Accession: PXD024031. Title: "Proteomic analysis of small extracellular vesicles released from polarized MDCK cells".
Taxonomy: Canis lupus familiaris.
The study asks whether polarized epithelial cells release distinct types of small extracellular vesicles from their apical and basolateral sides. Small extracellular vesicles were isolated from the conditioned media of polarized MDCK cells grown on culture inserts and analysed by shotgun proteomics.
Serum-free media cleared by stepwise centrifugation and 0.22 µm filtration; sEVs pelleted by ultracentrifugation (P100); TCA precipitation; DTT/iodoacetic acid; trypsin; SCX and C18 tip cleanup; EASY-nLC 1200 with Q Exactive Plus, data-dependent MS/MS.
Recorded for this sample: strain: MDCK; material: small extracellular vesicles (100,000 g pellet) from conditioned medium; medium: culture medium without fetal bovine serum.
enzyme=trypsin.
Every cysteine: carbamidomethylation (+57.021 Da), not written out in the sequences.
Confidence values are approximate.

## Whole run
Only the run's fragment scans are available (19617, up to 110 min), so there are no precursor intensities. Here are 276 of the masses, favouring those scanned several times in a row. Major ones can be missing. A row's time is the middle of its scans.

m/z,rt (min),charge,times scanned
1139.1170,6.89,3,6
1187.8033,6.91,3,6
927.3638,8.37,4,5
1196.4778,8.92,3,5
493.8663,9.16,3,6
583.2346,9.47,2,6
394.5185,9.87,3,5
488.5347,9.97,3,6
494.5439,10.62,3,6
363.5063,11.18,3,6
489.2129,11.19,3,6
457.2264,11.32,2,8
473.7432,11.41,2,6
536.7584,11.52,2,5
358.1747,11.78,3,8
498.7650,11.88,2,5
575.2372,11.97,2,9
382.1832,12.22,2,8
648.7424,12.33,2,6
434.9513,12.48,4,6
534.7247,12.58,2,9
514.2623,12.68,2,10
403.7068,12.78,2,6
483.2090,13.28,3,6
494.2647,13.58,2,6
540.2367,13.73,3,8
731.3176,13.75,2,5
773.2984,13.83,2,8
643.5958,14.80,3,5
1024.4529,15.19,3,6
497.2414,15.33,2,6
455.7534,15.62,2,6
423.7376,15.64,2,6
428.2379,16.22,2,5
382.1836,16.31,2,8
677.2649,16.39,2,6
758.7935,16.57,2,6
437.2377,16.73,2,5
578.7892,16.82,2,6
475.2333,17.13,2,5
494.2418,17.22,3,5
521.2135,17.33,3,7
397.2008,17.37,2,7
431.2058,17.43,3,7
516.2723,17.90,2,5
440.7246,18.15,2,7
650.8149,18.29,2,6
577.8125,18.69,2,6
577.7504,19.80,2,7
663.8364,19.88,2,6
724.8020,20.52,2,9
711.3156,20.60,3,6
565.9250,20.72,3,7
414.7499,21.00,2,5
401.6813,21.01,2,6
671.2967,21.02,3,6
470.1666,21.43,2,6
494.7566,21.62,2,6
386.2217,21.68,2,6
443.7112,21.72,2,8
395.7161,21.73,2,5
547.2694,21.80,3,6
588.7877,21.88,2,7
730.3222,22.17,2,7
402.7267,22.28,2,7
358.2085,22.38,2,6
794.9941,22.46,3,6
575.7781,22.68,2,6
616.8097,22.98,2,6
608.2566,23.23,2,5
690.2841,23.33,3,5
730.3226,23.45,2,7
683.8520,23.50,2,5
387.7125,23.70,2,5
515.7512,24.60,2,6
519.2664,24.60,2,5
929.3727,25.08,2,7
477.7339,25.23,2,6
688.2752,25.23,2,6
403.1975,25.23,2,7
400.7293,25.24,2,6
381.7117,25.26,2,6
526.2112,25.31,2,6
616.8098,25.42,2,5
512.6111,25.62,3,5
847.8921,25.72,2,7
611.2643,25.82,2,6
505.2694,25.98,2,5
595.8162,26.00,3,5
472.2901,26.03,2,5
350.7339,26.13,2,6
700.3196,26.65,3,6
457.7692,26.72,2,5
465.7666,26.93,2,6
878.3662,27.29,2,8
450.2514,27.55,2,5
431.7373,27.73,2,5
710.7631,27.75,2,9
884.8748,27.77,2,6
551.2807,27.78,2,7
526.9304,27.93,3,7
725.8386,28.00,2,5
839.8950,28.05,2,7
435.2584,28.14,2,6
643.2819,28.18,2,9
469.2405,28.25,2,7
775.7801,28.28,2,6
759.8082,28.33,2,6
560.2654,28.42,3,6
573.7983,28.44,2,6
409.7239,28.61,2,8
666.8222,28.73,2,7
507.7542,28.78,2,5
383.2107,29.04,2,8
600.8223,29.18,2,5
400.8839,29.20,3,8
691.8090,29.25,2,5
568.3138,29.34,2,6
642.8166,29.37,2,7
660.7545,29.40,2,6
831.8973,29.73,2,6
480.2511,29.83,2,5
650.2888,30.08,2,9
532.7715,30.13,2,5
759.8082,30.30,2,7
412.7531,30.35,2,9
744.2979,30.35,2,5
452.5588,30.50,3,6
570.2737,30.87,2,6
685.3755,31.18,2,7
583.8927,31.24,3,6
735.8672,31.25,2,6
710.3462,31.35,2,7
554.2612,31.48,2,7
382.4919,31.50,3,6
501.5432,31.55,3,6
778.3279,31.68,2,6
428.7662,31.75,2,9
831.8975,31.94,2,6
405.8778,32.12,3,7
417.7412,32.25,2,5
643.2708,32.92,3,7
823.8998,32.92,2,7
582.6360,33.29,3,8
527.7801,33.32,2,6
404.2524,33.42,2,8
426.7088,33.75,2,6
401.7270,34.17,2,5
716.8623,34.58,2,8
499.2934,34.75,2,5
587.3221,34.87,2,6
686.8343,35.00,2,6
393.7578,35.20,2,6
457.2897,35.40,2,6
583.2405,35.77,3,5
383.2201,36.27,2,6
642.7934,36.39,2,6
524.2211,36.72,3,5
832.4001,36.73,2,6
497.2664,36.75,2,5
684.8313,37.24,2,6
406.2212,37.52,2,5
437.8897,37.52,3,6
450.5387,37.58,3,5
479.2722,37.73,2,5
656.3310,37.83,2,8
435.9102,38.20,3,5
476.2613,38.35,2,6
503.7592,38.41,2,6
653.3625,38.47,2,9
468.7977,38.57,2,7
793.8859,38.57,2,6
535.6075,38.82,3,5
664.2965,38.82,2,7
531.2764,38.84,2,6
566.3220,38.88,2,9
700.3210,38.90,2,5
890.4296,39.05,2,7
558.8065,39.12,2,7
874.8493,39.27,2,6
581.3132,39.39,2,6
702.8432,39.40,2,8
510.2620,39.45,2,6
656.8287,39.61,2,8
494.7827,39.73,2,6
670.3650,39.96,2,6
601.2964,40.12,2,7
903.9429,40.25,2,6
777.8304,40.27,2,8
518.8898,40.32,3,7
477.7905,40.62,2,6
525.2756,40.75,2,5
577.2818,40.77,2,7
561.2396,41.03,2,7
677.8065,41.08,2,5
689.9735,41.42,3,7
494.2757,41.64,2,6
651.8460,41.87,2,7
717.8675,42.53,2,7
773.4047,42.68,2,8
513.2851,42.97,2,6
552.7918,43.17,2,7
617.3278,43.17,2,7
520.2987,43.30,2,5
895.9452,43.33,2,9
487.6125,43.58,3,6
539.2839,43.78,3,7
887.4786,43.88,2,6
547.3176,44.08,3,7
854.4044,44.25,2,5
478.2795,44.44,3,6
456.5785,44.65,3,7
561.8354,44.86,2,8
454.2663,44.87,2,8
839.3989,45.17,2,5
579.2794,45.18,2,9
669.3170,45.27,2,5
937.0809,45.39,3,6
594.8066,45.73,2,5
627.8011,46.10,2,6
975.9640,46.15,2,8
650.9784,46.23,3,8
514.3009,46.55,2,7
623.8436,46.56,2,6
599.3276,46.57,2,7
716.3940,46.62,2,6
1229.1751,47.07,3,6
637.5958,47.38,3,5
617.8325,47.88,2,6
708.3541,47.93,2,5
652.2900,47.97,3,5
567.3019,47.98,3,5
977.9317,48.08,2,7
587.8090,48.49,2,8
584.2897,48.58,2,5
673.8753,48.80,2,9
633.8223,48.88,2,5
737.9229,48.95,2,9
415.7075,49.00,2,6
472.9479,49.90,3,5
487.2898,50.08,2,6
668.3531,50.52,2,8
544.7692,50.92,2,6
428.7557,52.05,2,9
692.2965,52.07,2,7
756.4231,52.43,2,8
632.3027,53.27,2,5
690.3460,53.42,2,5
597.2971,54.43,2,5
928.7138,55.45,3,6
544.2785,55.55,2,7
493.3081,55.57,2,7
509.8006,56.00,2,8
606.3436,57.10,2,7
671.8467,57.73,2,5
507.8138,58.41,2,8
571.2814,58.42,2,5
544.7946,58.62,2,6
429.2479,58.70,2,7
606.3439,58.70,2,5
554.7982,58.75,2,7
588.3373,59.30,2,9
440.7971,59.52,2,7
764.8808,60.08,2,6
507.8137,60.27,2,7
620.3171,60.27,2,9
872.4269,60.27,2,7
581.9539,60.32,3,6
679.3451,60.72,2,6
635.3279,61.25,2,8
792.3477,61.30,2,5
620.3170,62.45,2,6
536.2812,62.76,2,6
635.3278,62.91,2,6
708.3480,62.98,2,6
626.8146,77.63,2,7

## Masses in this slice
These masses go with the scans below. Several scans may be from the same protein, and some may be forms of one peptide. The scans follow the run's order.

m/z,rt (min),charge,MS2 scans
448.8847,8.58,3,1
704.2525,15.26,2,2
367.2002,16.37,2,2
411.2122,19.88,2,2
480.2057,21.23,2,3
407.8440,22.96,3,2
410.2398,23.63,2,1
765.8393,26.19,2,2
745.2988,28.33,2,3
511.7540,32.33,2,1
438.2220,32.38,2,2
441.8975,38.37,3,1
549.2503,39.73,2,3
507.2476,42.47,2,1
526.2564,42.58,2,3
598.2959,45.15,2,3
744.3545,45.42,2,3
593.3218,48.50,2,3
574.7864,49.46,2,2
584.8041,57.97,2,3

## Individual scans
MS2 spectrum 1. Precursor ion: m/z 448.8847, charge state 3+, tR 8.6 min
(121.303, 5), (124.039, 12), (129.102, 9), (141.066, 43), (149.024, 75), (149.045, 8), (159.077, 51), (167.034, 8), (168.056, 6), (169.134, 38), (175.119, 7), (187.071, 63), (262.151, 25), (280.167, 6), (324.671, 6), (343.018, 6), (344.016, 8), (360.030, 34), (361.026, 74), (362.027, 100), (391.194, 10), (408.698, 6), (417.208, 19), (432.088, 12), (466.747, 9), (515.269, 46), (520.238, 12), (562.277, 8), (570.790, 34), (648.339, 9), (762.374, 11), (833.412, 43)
Explained peaks:
m/z 159.08: a2
m/z 175.12: y1
m/z 187.07: b2
m/z 262.15: y2
m/z 324.67: y5++
m/z 391.19: y3
m/z 408.70: y7-NH3++
m/z 417.21: y7++
m/z 466.75: y8++
m/z 515.27: y9++
m/z 520.24: y4
m/z 570.79: y10-H2O++
m/z 648.34: y5
m/z 762.37: y6
m/z 833.41: y7
Leading candidate: GEEPVANKEESR, 0.99
From: a variant or close relative of Solute carrier family 29 member 1 (Augustine blood group) (A0A8C0S8X9)

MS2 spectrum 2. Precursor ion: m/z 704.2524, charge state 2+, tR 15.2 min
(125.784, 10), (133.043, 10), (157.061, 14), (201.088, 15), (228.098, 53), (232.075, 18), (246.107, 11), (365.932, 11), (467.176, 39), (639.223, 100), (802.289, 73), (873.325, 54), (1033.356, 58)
Explained peaks:
m/z 133.04: imm(C(cam))
m/z 157.06: b2-H2O
m/z 201.09: internal AE
m/z 228.10: b3-H2O
m/z 232.08: internal CA
m/z 246.11: b3
m/z 467.18: y3
m/z 639.22: y5
m/z 802.29: y6
m/z 873.33: y7
m/z 1033.36: y8
Leading candidate: SSAECAYGDCCK, 0.99
From: ADAM metallopeptidase domain 9 (ADAM9, A0A8C0N948)

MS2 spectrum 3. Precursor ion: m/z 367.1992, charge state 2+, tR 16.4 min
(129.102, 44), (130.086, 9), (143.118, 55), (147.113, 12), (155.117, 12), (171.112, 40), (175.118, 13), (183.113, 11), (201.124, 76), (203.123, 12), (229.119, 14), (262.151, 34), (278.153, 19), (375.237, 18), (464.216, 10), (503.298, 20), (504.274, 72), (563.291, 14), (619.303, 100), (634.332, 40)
Explained peaks:
m/z 129.10: y1-H2O
m/z 130.09: y1-NH3
m/z 143.12: a2
m/z 147.11: y1
m/z 171.11: b2
m/z 278.15: y2
m/z 464.22: y4
Leading candidate: VAVADMK, 0.99
From: Cytoplasmic aconitate hydratase (A0A8C0MRU5)

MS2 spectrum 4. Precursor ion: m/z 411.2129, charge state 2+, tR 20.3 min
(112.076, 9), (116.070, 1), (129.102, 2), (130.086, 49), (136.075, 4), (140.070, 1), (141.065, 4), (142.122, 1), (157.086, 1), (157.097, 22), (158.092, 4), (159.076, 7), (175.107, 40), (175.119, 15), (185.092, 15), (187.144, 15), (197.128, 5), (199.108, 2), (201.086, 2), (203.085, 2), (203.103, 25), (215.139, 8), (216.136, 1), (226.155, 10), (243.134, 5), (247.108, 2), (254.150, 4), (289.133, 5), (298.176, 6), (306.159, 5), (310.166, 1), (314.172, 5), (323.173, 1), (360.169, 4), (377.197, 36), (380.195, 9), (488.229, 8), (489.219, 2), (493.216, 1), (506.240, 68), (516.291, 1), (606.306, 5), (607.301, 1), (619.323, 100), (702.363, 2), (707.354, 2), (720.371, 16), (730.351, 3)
Explained peaks:
m/z 158.09: y1-NH3
m/z 175.11: a2
m/z 175.12: y1
m/z 185.09: b2-H2O
m/z 187.14: internal TL-CO
m/z 197.13: internal TL-H2O
m/z 201.09: internal EA
m/z 203.09: internal AM
m/z 203.10: b2
m/z 215.14: internal TL
m/z 243.13: internal LE
m/z 289.13: y2-NH3
m/z 298.18: b3-H2O
m/z 306.16: y2
m/z 310.17: y5++
m/z 314.17: internal LEA
m/z 360.17: y3-NH3
m/z 377.20: y3
m/z 488.23: y4-H2O
m/z 506.24: y4
m/z 619.32: y5
m/z 702.36: y6-H2O
m/z 720.37: y6
Leading candidate: TTLEAMR, 0.99
From: Matrix metalloproteinase-9 (MMP9, O18733)

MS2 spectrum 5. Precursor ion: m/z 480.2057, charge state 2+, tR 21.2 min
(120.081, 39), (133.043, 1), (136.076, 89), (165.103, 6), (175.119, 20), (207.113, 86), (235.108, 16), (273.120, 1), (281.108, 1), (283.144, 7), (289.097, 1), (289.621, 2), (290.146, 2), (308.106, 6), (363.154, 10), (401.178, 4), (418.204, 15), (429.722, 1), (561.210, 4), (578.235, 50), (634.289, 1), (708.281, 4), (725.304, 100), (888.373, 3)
Explained peaks:
m/z 120.08: imm(F)
m/z 133.04: imm(C(cam))
m/z 136.08: imm(Y)
m/z 175.12: y1
m/z 207.11: a2
m/z 235.11: b2
m/z 273.12: y2-NH3
m/z 281.11: y4-NH3++
m/z 289.10: internal CQ
m/z 289.62: y4++
m/z 290.15: y2
m/z 308.11: internal FC
m/z 363.15: y5++
m/z 401.18: y3-NH3
m/z 418.20: y3
m/z 561.21: y4-NH3
m/z 578.24: y4
m/z 708.28: y5-NH3
m/z 725.30: y5
m/z 888.37: y6
Leading candidate: AYFCQDR, 0.99
From: Matrix metalloproteinase-9 (MMP9, O18733)

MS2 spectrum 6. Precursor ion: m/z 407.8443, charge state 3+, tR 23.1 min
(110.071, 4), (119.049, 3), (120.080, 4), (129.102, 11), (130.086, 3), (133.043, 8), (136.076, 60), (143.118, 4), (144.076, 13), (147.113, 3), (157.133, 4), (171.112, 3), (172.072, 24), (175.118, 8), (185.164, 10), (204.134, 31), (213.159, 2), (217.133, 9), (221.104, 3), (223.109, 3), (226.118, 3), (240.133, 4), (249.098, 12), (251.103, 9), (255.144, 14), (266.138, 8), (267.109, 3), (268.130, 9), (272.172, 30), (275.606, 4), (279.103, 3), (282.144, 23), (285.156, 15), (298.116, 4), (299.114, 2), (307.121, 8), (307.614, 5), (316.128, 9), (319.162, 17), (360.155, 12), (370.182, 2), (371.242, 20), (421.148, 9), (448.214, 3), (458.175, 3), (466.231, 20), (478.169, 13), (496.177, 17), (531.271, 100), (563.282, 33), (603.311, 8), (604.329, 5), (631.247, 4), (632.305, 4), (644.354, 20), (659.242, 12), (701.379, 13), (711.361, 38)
Explained peaks:
m/z 110.07: imm(H)
m/z 120.08: imm(F)
m/z 129.10: y1-H2O
m/z 130.09: y1-NH3
m/z 136.08: imm(Y)
m/z 147.11: y1
m/z 204.13: y2
m/z 249.10: b2-H2O
m/z 267.11: b2
m/z 282.14: y5++
m/z 319.16: y3
m/z 360.16: internal PFD
m/z 421.15: b4-H2O
m/z 448.21: y4-H2O
m/z 466.23: y4
m/z 478.17: b5-H2O
m/z 496.18: b5
m/z 563.28: y5
m/z 631.25: a6
m/z 659.24: b6
Leading candidate: EHGDGYPFDGK, 0.99
From: Matrix metalloproteinase-9 (MMP9, O18733)

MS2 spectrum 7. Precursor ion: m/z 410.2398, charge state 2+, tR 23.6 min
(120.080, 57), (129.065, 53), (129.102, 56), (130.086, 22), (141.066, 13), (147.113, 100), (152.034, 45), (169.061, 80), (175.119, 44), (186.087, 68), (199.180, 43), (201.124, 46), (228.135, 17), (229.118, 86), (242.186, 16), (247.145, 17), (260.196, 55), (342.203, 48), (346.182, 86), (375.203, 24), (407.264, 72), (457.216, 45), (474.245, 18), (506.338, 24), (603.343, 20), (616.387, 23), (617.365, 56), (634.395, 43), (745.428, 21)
Explained peaks:
m/z 120.08: imm(F)
m/z 129.10: y1-H2O
m/z 130.09: y1-NH3
m/z 147.11: y1
m/z 169.06: b2-NH3
m/z 186.09: b2
m/z 228.14: internal QV
m/z 242.19: y2-H2O
m/z 247.15: internal VF
m/z 260.20: y2
m/z 375.20: internal QVF
m/z 407.26: y3
m/z 506.34: y4
m/z 617.37: y5-NH3
m/z 634.40: y5
m/z 745.43: y6-NH3
Leading candidate: GQQVFLK, 0.99
From: Cytoplasmic aconitate hydratase (A0A8C0MRU5)

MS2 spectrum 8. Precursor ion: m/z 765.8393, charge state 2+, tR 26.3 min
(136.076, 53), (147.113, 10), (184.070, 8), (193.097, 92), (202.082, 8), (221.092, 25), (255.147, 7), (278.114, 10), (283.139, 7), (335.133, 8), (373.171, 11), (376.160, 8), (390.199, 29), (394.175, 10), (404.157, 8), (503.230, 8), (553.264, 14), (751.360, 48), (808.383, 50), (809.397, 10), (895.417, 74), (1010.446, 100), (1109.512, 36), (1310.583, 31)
Explained peaks:
m/z 136.08: imm(Y)
m/z 147.11: y1
m/z 184.07: internal GGS-H2O
m/z 193.10: a2
m/z 202.08: internal GGS
m/z 221.09: b2
m/z 278.11: b3
m/z 335.13: b4
m/z 373.17: y3-NH3
m/z 390.20: y3
m/z 404.16: b5-H2O
m/z 503.23: b6-H2O
m/z 553.26: y4
m/z 751.36: y6
m/z 808.38: y7
m/z 895.42: y8
m/z 1010.45: y9
m/z 1109.51: y10
m/z 1310.58: y13
Leading candidate: GYGGSVDSGPTYNEK, 0.99
From: ADAM metallopeptidase domain 9 (ADAM9, A0A8C0N948)

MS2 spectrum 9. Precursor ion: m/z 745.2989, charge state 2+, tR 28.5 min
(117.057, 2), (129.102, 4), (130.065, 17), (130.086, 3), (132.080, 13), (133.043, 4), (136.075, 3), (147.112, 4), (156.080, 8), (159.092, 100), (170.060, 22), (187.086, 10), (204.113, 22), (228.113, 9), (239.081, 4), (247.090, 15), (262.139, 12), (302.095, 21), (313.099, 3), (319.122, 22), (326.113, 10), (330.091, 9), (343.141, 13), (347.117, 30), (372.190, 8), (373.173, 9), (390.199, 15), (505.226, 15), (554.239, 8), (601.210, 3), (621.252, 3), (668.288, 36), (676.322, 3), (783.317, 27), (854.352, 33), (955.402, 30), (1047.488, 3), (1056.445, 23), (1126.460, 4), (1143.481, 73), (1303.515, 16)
Explained peaks:
m/z 129.10: y1-H2O
m/z 130.09: y1-NH3
m/z 133.04: imm(C(cam))
m/z 136.08: imm(Y)
m/z 147.11: y1
m/z 159.09: imm(W)
m/z 262.14: y2
m/z 319.12: a2
m/z 347.12: b2
m/z 372.19: y3-H2O
m/z 373.17: y3-NH3
m/z 390.20: y3
m/z 505.23: y4
m/z 668.29: y5
m/z 783.32: y6
m/z 854.35: y7
m/z 955.40: y8
m/z 1056.45: y9
m/z 1126.46: y10-NH3
m/z 1143.48: y10
m/z 1303.52: y11
Leading candidate: WCSTTADYDQDK, 0.99
From: Matrix metalloproteinase-9 (MMP9, O18733)

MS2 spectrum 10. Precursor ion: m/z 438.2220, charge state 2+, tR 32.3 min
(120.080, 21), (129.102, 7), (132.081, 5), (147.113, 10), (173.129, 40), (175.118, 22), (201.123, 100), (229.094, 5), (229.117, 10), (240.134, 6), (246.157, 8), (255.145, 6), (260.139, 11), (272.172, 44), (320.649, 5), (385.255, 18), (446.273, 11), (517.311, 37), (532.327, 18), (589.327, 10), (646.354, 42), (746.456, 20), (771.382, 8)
Explained peaks:
m/z 120.08: imm(F)
m/z 175.12: y1
m/z 229.09: b2
m/z 255.15: y2-NH3
m/z 272.17: y2
m/z 385.26: y3
m/z 532.33: y4
Leading candidate: NNDFLPR, 0.98
From: ADAM metallopeptidase domain 9 (ADAM9, A0A8C0N948)

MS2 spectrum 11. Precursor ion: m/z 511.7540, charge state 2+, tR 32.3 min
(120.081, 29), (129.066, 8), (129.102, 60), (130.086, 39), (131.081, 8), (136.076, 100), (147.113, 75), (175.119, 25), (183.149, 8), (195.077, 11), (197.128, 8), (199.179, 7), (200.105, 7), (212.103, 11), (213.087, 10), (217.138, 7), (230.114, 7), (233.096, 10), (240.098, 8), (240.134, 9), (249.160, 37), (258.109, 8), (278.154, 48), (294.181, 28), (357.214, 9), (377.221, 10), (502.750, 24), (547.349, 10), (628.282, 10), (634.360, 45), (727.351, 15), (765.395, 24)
Explained peaks:
m/z 129.10: y1-H2O
m/z 130.09: y1-NH3
m/z 147.11: y1
m/z 230.11: a2
m/z 240.10: b2-H2O
m/z 258.11: b2
m/z 278.15: y2
m/z 357.21: internal GSIV
m/z 377.22: y3
m/z 502.75: precursor-H2O++
m/z 628.28: b6-H2O
m/z 634.36: y6
m/z 727.35: b7-H2O
m/z 765.40: y7
Leading candidate: QEMGSIVMK, 0.95
From: CD82 antigen (CD82, A0A8C0PDY6)

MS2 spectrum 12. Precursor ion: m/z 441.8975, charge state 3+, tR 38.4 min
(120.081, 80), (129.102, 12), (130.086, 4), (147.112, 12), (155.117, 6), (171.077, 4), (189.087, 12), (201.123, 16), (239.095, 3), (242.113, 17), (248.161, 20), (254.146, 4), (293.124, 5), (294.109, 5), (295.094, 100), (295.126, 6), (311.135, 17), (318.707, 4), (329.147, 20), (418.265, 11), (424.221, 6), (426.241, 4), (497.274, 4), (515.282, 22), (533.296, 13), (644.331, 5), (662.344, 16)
Explained peaks:
m/z 120.08: imm(F)
m/z 129.10: y1-H2O
m/z 130.09: y1-NH3
m/z 147.11: y1
m/z 201.12: y4-NH3++
m/z 248.16: y2
m/z 418.27: y4
m/z 426.24: b4-H2O
m/z 497.27: b5-H2O
m/z 515.28: b5
m/z 533.30: y5
m/z 644.33: b6-H2O
m/z 662.34: b6
Leading candidate: KLDSAFEDGLTK, 0.99
From: Matrix metalloproteinase-9 (MMP9, O18733)

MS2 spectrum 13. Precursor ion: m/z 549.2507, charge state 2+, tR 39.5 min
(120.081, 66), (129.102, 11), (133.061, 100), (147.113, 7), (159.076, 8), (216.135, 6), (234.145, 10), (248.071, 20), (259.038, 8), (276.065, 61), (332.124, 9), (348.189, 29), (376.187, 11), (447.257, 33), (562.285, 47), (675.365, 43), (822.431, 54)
Explained peaks:
m/z 120.08: imm(F)
m/z 129.10: y1-H2O
m/z 147.11: y1
m/z 216.14: y2-H2O
m/z 234.15: y2
m/z 248.07: a2
m/z 276.07: b2
m/z 348.19: y3
m/z 376.19: internal FID
m/z 447.26: y4
m/z 562.29: y5
m/z 675.37: y6
m/z 822.43: y7
Leading candidate: DCFIDVNSK, 0.99
From: ADAM metallopeptidase domain 9 (ADAM9, A0A8C0N948)

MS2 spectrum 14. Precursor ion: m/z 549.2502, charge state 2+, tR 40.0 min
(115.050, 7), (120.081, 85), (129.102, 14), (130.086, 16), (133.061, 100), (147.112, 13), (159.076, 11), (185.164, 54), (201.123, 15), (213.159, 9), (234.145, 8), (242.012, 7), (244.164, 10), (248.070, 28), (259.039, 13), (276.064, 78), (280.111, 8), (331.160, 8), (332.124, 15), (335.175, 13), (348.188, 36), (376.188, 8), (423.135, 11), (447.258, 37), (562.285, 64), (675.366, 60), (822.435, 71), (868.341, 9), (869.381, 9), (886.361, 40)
The same precursor as scan 13 and at about the same time. Recurring here: that scan's b2, y1, y2, y3, y4, y5, y6 and y7.
Explained peaks:
m/z 120.08: imm(F)
m/z 129.10: y1-H2O
m/z 130.09: y1-NH3
m/z 147.11: y1
m/z 234.15: y2
m/z 248.07: a2
m/z 276.06: b2
m/z 331.16: y3-NH3
m/z 348.19: y3
m/z 376.19: internal FID
m/z 423.14: b3
m/z 447.26: y4
m/z 562.29: y5
m/z 675.37: y6
m/z 822.44: y7
Leading candidate: DCFIDVNSK, 0.99
From: ADAM metallopeptidase domain 9 (ADAM9, A0A8C0N948)

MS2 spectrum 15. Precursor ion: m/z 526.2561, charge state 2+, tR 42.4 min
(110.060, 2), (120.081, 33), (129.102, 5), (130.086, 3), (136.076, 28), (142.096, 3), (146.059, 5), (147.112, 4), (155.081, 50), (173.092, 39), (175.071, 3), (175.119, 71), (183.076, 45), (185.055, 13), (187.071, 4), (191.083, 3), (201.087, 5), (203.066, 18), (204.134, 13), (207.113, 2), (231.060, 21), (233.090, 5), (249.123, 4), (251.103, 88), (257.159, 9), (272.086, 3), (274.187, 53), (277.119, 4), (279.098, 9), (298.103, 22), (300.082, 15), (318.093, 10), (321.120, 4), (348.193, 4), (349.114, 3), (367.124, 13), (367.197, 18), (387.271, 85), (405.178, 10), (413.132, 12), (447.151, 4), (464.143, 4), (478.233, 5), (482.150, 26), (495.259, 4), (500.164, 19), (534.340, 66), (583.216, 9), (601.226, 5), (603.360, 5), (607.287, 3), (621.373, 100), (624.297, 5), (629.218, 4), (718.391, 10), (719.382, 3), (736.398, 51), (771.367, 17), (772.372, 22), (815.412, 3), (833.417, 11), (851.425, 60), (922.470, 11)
Explained peaks:
m/z 120.08: imm(F)
m/z 173.09: a2
m/z 175.07: internal DS-CO
m/z 175.12: y1
m/z 183.08: b2-H2O
m/z 185.06: internal DS-H2O
m/z 187.07: internal AD
m/z 201.09: b2
m/z 203.07: internal DS
m/z 231.06: internal DD
m/z 257.16: y2-NH3
m/z 274.19: y2
m/z 298.10: b3-H2O
m/z 300.08: internal DDS-H2O
m/z 318.09: internal DDS
m/z 348.19: internal SFL
m/z 387.27: y3
m/z 413.13: b4-H2O
m/z 500.16: b5-H2O
m/z 534.34: y4
m/z 603.36: y5-H2O
m/z 621.37: y5
m/z 718.39: y6-H2O
m/z 736.40: y6
m/z 833.42: y7-H2O
m/z 851.43: y7
m/z 922.47: y8
Leading candidate: EADDSFLVR, 0.99
From: CD82 antigen (CD82, A0A8C0PDY6)
Probably mixed in: DYFEQYGK [z=2] - y1 147.11, y2 204.13, b2 279.10, y3 367.20, y4 495.26, y5 624.30, y6 771.37

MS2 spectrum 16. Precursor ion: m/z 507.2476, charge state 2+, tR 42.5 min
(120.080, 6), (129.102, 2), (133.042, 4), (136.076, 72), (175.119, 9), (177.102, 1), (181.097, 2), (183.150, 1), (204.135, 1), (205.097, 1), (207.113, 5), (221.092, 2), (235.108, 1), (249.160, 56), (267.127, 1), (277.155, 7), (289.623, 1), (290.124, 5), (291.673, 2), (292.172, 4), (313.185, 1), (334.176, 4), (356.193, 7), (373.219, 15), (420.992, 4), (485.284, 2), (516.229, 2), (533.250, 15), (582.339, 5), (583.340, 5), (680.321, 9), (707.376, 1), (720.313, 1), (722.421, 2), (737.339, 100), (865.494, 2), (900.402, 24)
Explained peaks:
m/z 120.08: imm(F)
m/z 133.04: imm(C(cam))
m/z 136.08: imm(Y)
m/z 175.12: y1
m/z 177.10: internal GF-CO
m/z 205.10: internal GF
m/z 221.09: internal YG
m/z 249.16: a2
m/z 267.13: y4++
m/z 277.16: b2
m/z 334.18: b3
m/z 356.19: y3-NH3
m/z 373.22: y3
m/z 533.25: y4
m/z 680.32: y5
m/z 720.31: b6-H2O
m/z 737.34: y6
m/z 900.40: y7
Leading candidate: LYGFCPTR, 0.99
From: Matrix metalloproteinase-9 (MMP9, O18733)

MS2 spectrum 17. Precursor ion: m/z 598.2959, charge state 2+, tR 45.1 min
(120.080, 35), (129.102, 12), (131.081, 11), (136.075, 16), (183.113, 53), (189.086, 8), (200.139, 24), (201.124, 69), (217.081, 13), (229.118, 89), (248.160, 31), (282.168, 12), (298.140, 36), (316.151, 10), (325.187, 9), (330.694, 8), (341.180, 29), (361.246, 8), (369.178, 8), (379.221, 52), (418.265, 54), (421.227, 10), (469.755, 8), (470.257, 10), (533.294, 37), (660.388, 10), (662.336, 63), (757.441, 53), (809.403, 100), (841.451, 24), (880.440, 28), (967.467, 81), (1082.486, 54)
Compared with scan 12, this peptide measures about 128.09 Da lighter. The peaks in common include that scan's y2, y4 and y5.
Explained peaks:
m/z 120.08: imm(F)
m/z 129.10: y1-H2O
m/z 201.12: a2
m/z 229.12: b2
m/z 248.16: y2
m/z 298.14: b3-H2O
m/z 316.15: b3
m/z 361.25: y3
m/z 369.18: b4-H2O
m/z 418.27: y4
m/z 533.29: y5
m/z 662.34: y6
m/z 809.40: y7
m/z 880.44: y8
m/z 967.47: y9
Leading candidate: LDSAFEDGLTK, 0.99
From: Matrix metalloproteinase-9 (MMP9, O18733)

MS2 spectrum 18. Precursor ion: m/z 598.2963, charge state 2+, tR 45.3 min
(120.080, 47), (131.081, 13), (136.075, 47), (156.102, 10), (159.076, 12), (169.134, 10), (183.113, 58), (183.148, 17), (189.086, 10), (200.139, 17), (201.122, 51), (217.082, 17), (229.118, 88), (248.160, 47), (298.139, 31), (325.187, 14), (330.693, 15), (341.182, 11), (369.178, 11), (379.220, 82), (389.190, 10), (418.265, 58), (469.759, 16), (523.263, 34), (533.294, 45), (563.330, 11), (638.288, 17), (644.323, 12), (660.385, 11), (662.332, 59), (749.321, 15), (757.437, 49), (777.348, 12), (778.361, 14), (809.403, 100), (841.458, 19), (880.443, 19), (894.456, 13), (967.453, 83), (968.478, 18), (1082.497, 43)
Same precursor as scan 17 and at about the same time. Shared peaks include scan 17's b2, y2, y4, y5, y6, y7 and y8.
Explained peaks:
m/z 120.08: imm(F)
m/z 131.08: internal SA-CO
m/z 159.08: internal SA
m/z 201.12: a2
m/z 229.12: b2
m/z 248.16: y2
m/z 298.14: b3-H2O
m/z 369.18: b4-H2O
m/z 418.27: y4
m/z 533.29: y5
m/z 644.32: y6-H2O
m/z 662.33: y6
m/z 809.40: y7
m/z 880.44: y8
m/z 1082.50: y10
Leading candidate: LDSAFEDGLTK, 0.99
From: Matrix metalloproteinase-9 (MMP9, O18733)

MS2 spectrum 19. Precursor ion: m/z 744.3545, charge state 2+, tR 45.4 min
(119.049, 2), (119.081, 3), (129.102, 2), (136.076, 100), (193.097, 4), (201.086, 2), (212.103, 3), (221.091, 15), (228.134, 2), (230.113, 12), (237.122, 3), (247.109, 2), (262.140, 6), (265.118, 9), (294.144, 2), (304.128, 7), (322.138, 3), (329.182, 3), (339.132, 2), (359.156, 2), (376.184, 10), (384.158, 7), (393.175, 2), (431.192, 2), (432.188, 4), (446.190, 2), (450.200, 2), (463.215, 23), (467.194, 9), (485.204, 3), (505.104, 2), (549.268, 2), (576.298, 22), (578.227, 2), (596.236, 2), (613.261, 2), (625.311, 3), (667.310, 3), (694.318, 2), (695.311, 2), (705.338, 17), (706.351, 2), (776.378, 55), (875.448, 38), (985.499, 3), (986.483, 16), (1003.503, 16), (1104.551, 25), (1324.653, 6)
Explained peaks:
m/z 129.10: y1-H2O
m/z 136.08: imm(Y)
m/z 193.10: a2
m/z 201.09: internal AE
m/z 212.10: internal TQ-H2O
m/z 221.09: b2
m/z 228.13: internal QV
m/z 230.11: internal TQ
m/z 237.12: internal YT-CO
m/z 247.11: internal YT-H2O
m/z 262.14: y2
m/z 265.12: internal YT
m/z 304.13: internal GYT-H2O
m/z 322.14: internal GYT
m/z 329.18: internal TQV
m/z 359.16: y3-NH3
m/z 376.18: y3
m/z 384.16: b3
m/z 393.18: internal YTQ
m/z 446.19: y4-NH3
m/z 450.20: internal GYTQ
m/z 463.22: y4
m/z 467.19: b4-H2O
m/z 485.20: b4
m/z 576.30: y5
m/z 596.24: b5-NH3
m/z 613.26: b5
m/z 625.31: y11-H2O++
m/z 694.32: b6-H2O
m/z 695.31: b6-NH3
m/z 705.34: y6
m/z 776.38: y7
m/z 875.45: y8
m/z 985.50: y9-H2O
m/z 986.48: y9-NH3
m/z 1003.50: y9
m/z 1104.55: y10
m/z 1324.65: y12
Leading candidate: YGYTQVAELSNDK, 0.99
From: Matrix metalloproteinase-9 (MMP9, O18733)

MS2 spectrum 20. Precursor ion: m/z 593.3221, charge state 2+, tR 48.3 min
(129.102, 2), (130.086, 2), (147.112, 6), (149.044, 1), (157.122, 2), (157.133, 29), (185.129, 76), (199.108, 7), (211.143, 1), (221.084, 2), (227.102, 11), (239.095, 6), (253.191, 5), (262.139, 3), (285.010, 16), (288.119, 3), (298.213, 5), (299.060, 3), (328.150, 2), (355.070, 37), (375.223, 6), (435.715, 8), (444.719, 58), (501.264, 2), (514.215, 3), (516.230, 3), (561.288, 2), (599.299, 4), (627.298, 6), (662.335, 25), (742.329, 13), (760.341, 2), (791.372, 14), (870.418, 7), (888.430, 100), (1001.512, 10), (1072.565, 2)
Explained peaks:
m/z 129.10: y1-H2O
m/z 130.09: y1-NH3
m/z 147.11: y1
m/z 157.13: a2
m/z 185.13: b2
m/z 199.11: internal PE-CO
m/z 211.14: internal LP
m/z 227.10: internal PE
m/z 262.14: y2
m/z 288.12: internal ETG
m/z 298.21: b3
m/z 328.15: internal PET
m/z 375.22: y3
m/z 435.72: y8-H2O++
m/z 444.72: y8++
m/z 501.26: y9++
m/z 514.22: internal PETGE
m/z 561.29: y5
m/z 627.30: internal PETGEL
m/z 662.34: y6
m/z 791.37: y7
m/z 870.42: y8-H2O
m/z 888.43: y8
m/z 1001.51: y9
Leading candidate: LALPETGELDK, 0.99
From: Matrix metalloproteinase-9 (MMP9, O18733)

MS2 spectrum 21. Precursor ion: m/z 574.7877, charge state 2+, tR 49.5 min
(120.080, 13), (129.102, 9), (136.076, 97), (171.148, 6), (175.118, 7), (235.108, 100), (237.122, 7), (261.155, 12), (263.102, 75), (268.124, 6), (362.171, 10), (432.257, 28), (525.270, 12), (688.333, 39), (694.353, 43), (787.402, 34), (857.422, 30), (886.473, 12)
Explained peaks:
m/z 120.08: imm(F)
m/z 129.10: y1-H2O
m/z 136.08: imm(Y)
m/z 235.11: a2
m/z 261.16: y2
m/z 263.10: b2
m/z 362.17: b3
m/z 525.27: y4
m/z 688.33: y5
m/z 787.40: y6
m/z 886.47: y7
Leading candidate: DFVVYTYNK, 0.99
From: ADAM metallopeptidase domain 9 (ADAM9, A0A8C0N948)

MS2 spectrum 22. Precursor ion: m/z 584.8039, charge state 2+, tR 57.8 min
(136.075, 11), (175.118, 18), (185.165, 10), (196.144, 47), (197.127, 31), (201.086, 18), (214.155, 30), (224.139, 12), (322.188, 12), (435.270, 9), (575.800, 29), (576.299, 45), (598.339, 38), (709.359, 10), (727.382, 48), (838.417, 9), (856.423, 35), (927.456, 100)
Explained peaks:
m/z 136.08: imm(Y)
m/z 175.12: y1
m/z 201.09: internal AE
m/z 214.16: a2
m/z 224.14: b2-H2O
m/z 322.19: y2
m/z 435.27: y3
m/z 575.80: precursor-H2O++
m/z 576.30: precursor-NH3++
m/z 598.34: y4
m/z 709.36: y5-H2O
m/z 727.38: y5
m/z 838.42: y6-H2O
m/z 856.42: y6
m/z 927.46: y7
Leading candidate: QLAEEYLFR, 0.99
From: Matrix metalloproteinase-9 (MMP9, O18733)

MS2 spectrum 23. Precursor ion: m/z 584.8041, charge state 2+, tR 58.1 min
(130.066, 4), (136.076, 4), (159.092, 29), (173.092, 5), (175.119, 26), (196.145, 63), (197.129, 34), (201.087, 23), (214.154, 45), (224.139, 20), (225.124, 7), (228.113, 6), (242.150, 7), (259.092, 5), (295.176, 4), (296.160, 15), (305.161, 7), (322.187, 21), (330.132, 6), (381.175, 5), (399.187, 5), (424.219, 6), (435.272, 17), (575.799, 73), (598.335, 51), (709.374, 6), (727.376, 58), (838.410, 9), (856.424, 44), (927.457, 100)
The same precursor as scan 22 and at about the same time. The peaks in common include scan 22's y1, y2, y3, y4, y5, y6 and y7.
Explained peaks:
m/z 136.08: imm(Y)
m/z 173.09: internal AE-CO
m/z 175.12: y1
m/z 201.09: internal AE
m/z 214.15: a2
m/z 224.14: b2-H2O
m/z 225.12: b2-NH3
m/z 242.15: b2
m/z 259.09: internal EE
m/z 295.18: b3-H2O
m/z 296.16: b3-NH3
m/z 305.16: y2-NH3
m/z 322.19: y2
m/z 330.13: internal AEE
m/z 424.22: b4-H2O
m/z 435.27: y3
m/z 575.80: precursor-H2O++
m/z 598.34: y4
m/z 709.37: y5-H2O
m/z 727.38: y5
m/z 838.41: y6-H2O
m/z 856.42: y6
m/z 927.46: y7
Leading candidate: QLAEEYLFR, 0.99
From: Matrix metalloproteinase-9 (MMP9, O18733)

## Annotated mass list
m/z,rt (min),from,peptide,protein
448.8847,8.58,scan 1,GEEPVANKEESR,a variant or close relative of Solute carrier family 29 member 1 (Augustine blood group) (A0A8C0S8X9)
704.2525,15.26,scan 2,SSAECAYGDCCK,ADAM9
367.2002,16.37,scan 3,VAVADMK,Cytoplasmic aconitate hydratase (A0A8C0MRU5)
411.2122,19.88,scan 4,TTLEAMR,MMP9
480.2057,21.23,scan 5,AYFCQDR,MMP9
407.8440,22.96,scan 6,EHGDGYPFDGK,MMP9
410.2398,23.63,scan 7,GQQVFLK,Cytoplasmic aconitate hydratase (A0A8C0MRU5)
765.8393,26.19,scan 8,GYGGSVDSGPTYNEK,ADAM9
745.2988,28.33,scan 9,WCSTTADYDQDK,MMP9
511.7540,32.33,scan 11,QEMGSIVMK,CD82
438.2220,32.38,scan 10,NNDFLPR,ADAM9
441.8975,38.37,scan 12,KLDSAFEDGLTK,MMP9
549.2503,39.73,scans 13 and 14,DCFIDVNSK,ADAM9
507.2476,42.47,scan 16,LYGFCPTR,MMP9
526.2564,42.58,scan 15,EADDSFLVR,CD82
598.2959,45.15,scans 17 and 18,LDSAFEDGLTK,MMP9
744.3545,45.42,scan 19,YGYTQVAELSNDK,MMP9
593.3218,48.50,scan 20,LALPETGELDK,MMP9
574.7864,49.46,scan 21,DFVVYTYNK,ADAM9
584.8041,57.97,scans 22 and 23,QLAEEYLFR,MMP9

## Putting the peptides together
- Scans 2, 8, 10, 13, 14 and 21: 5 peptides of ADAM metallopeptidase domain 9 (ADAM9, A0A8C0N948). These scans cover residues 103-118, 470-481, 557-565 and 696-710 of its 838 residues.
- Scans 3 and 7: 2 peptides of Cytoplasmic aconitate hydratase (A0A8C0MRU5). These scans cover residues 465-471 and 666-672 of its 986 residues.
- Scans 4, 5, 6, 9, 12, 16, 17, 18, 19, 20, 22 and 23: 10 peptides of Matrix metalloproteinase-9 (MMP9, O18733). These scans cover residues 43-64, 78-95, 174-184, 313-332, 563-574 and 668-674 of its 704 residues.
- Scans 11 and 15: 2 peptides of CD82 antigen (CD82, A0A8C0PDY6). These scans cover residues 418-426 and 484-492 of its 571 residues.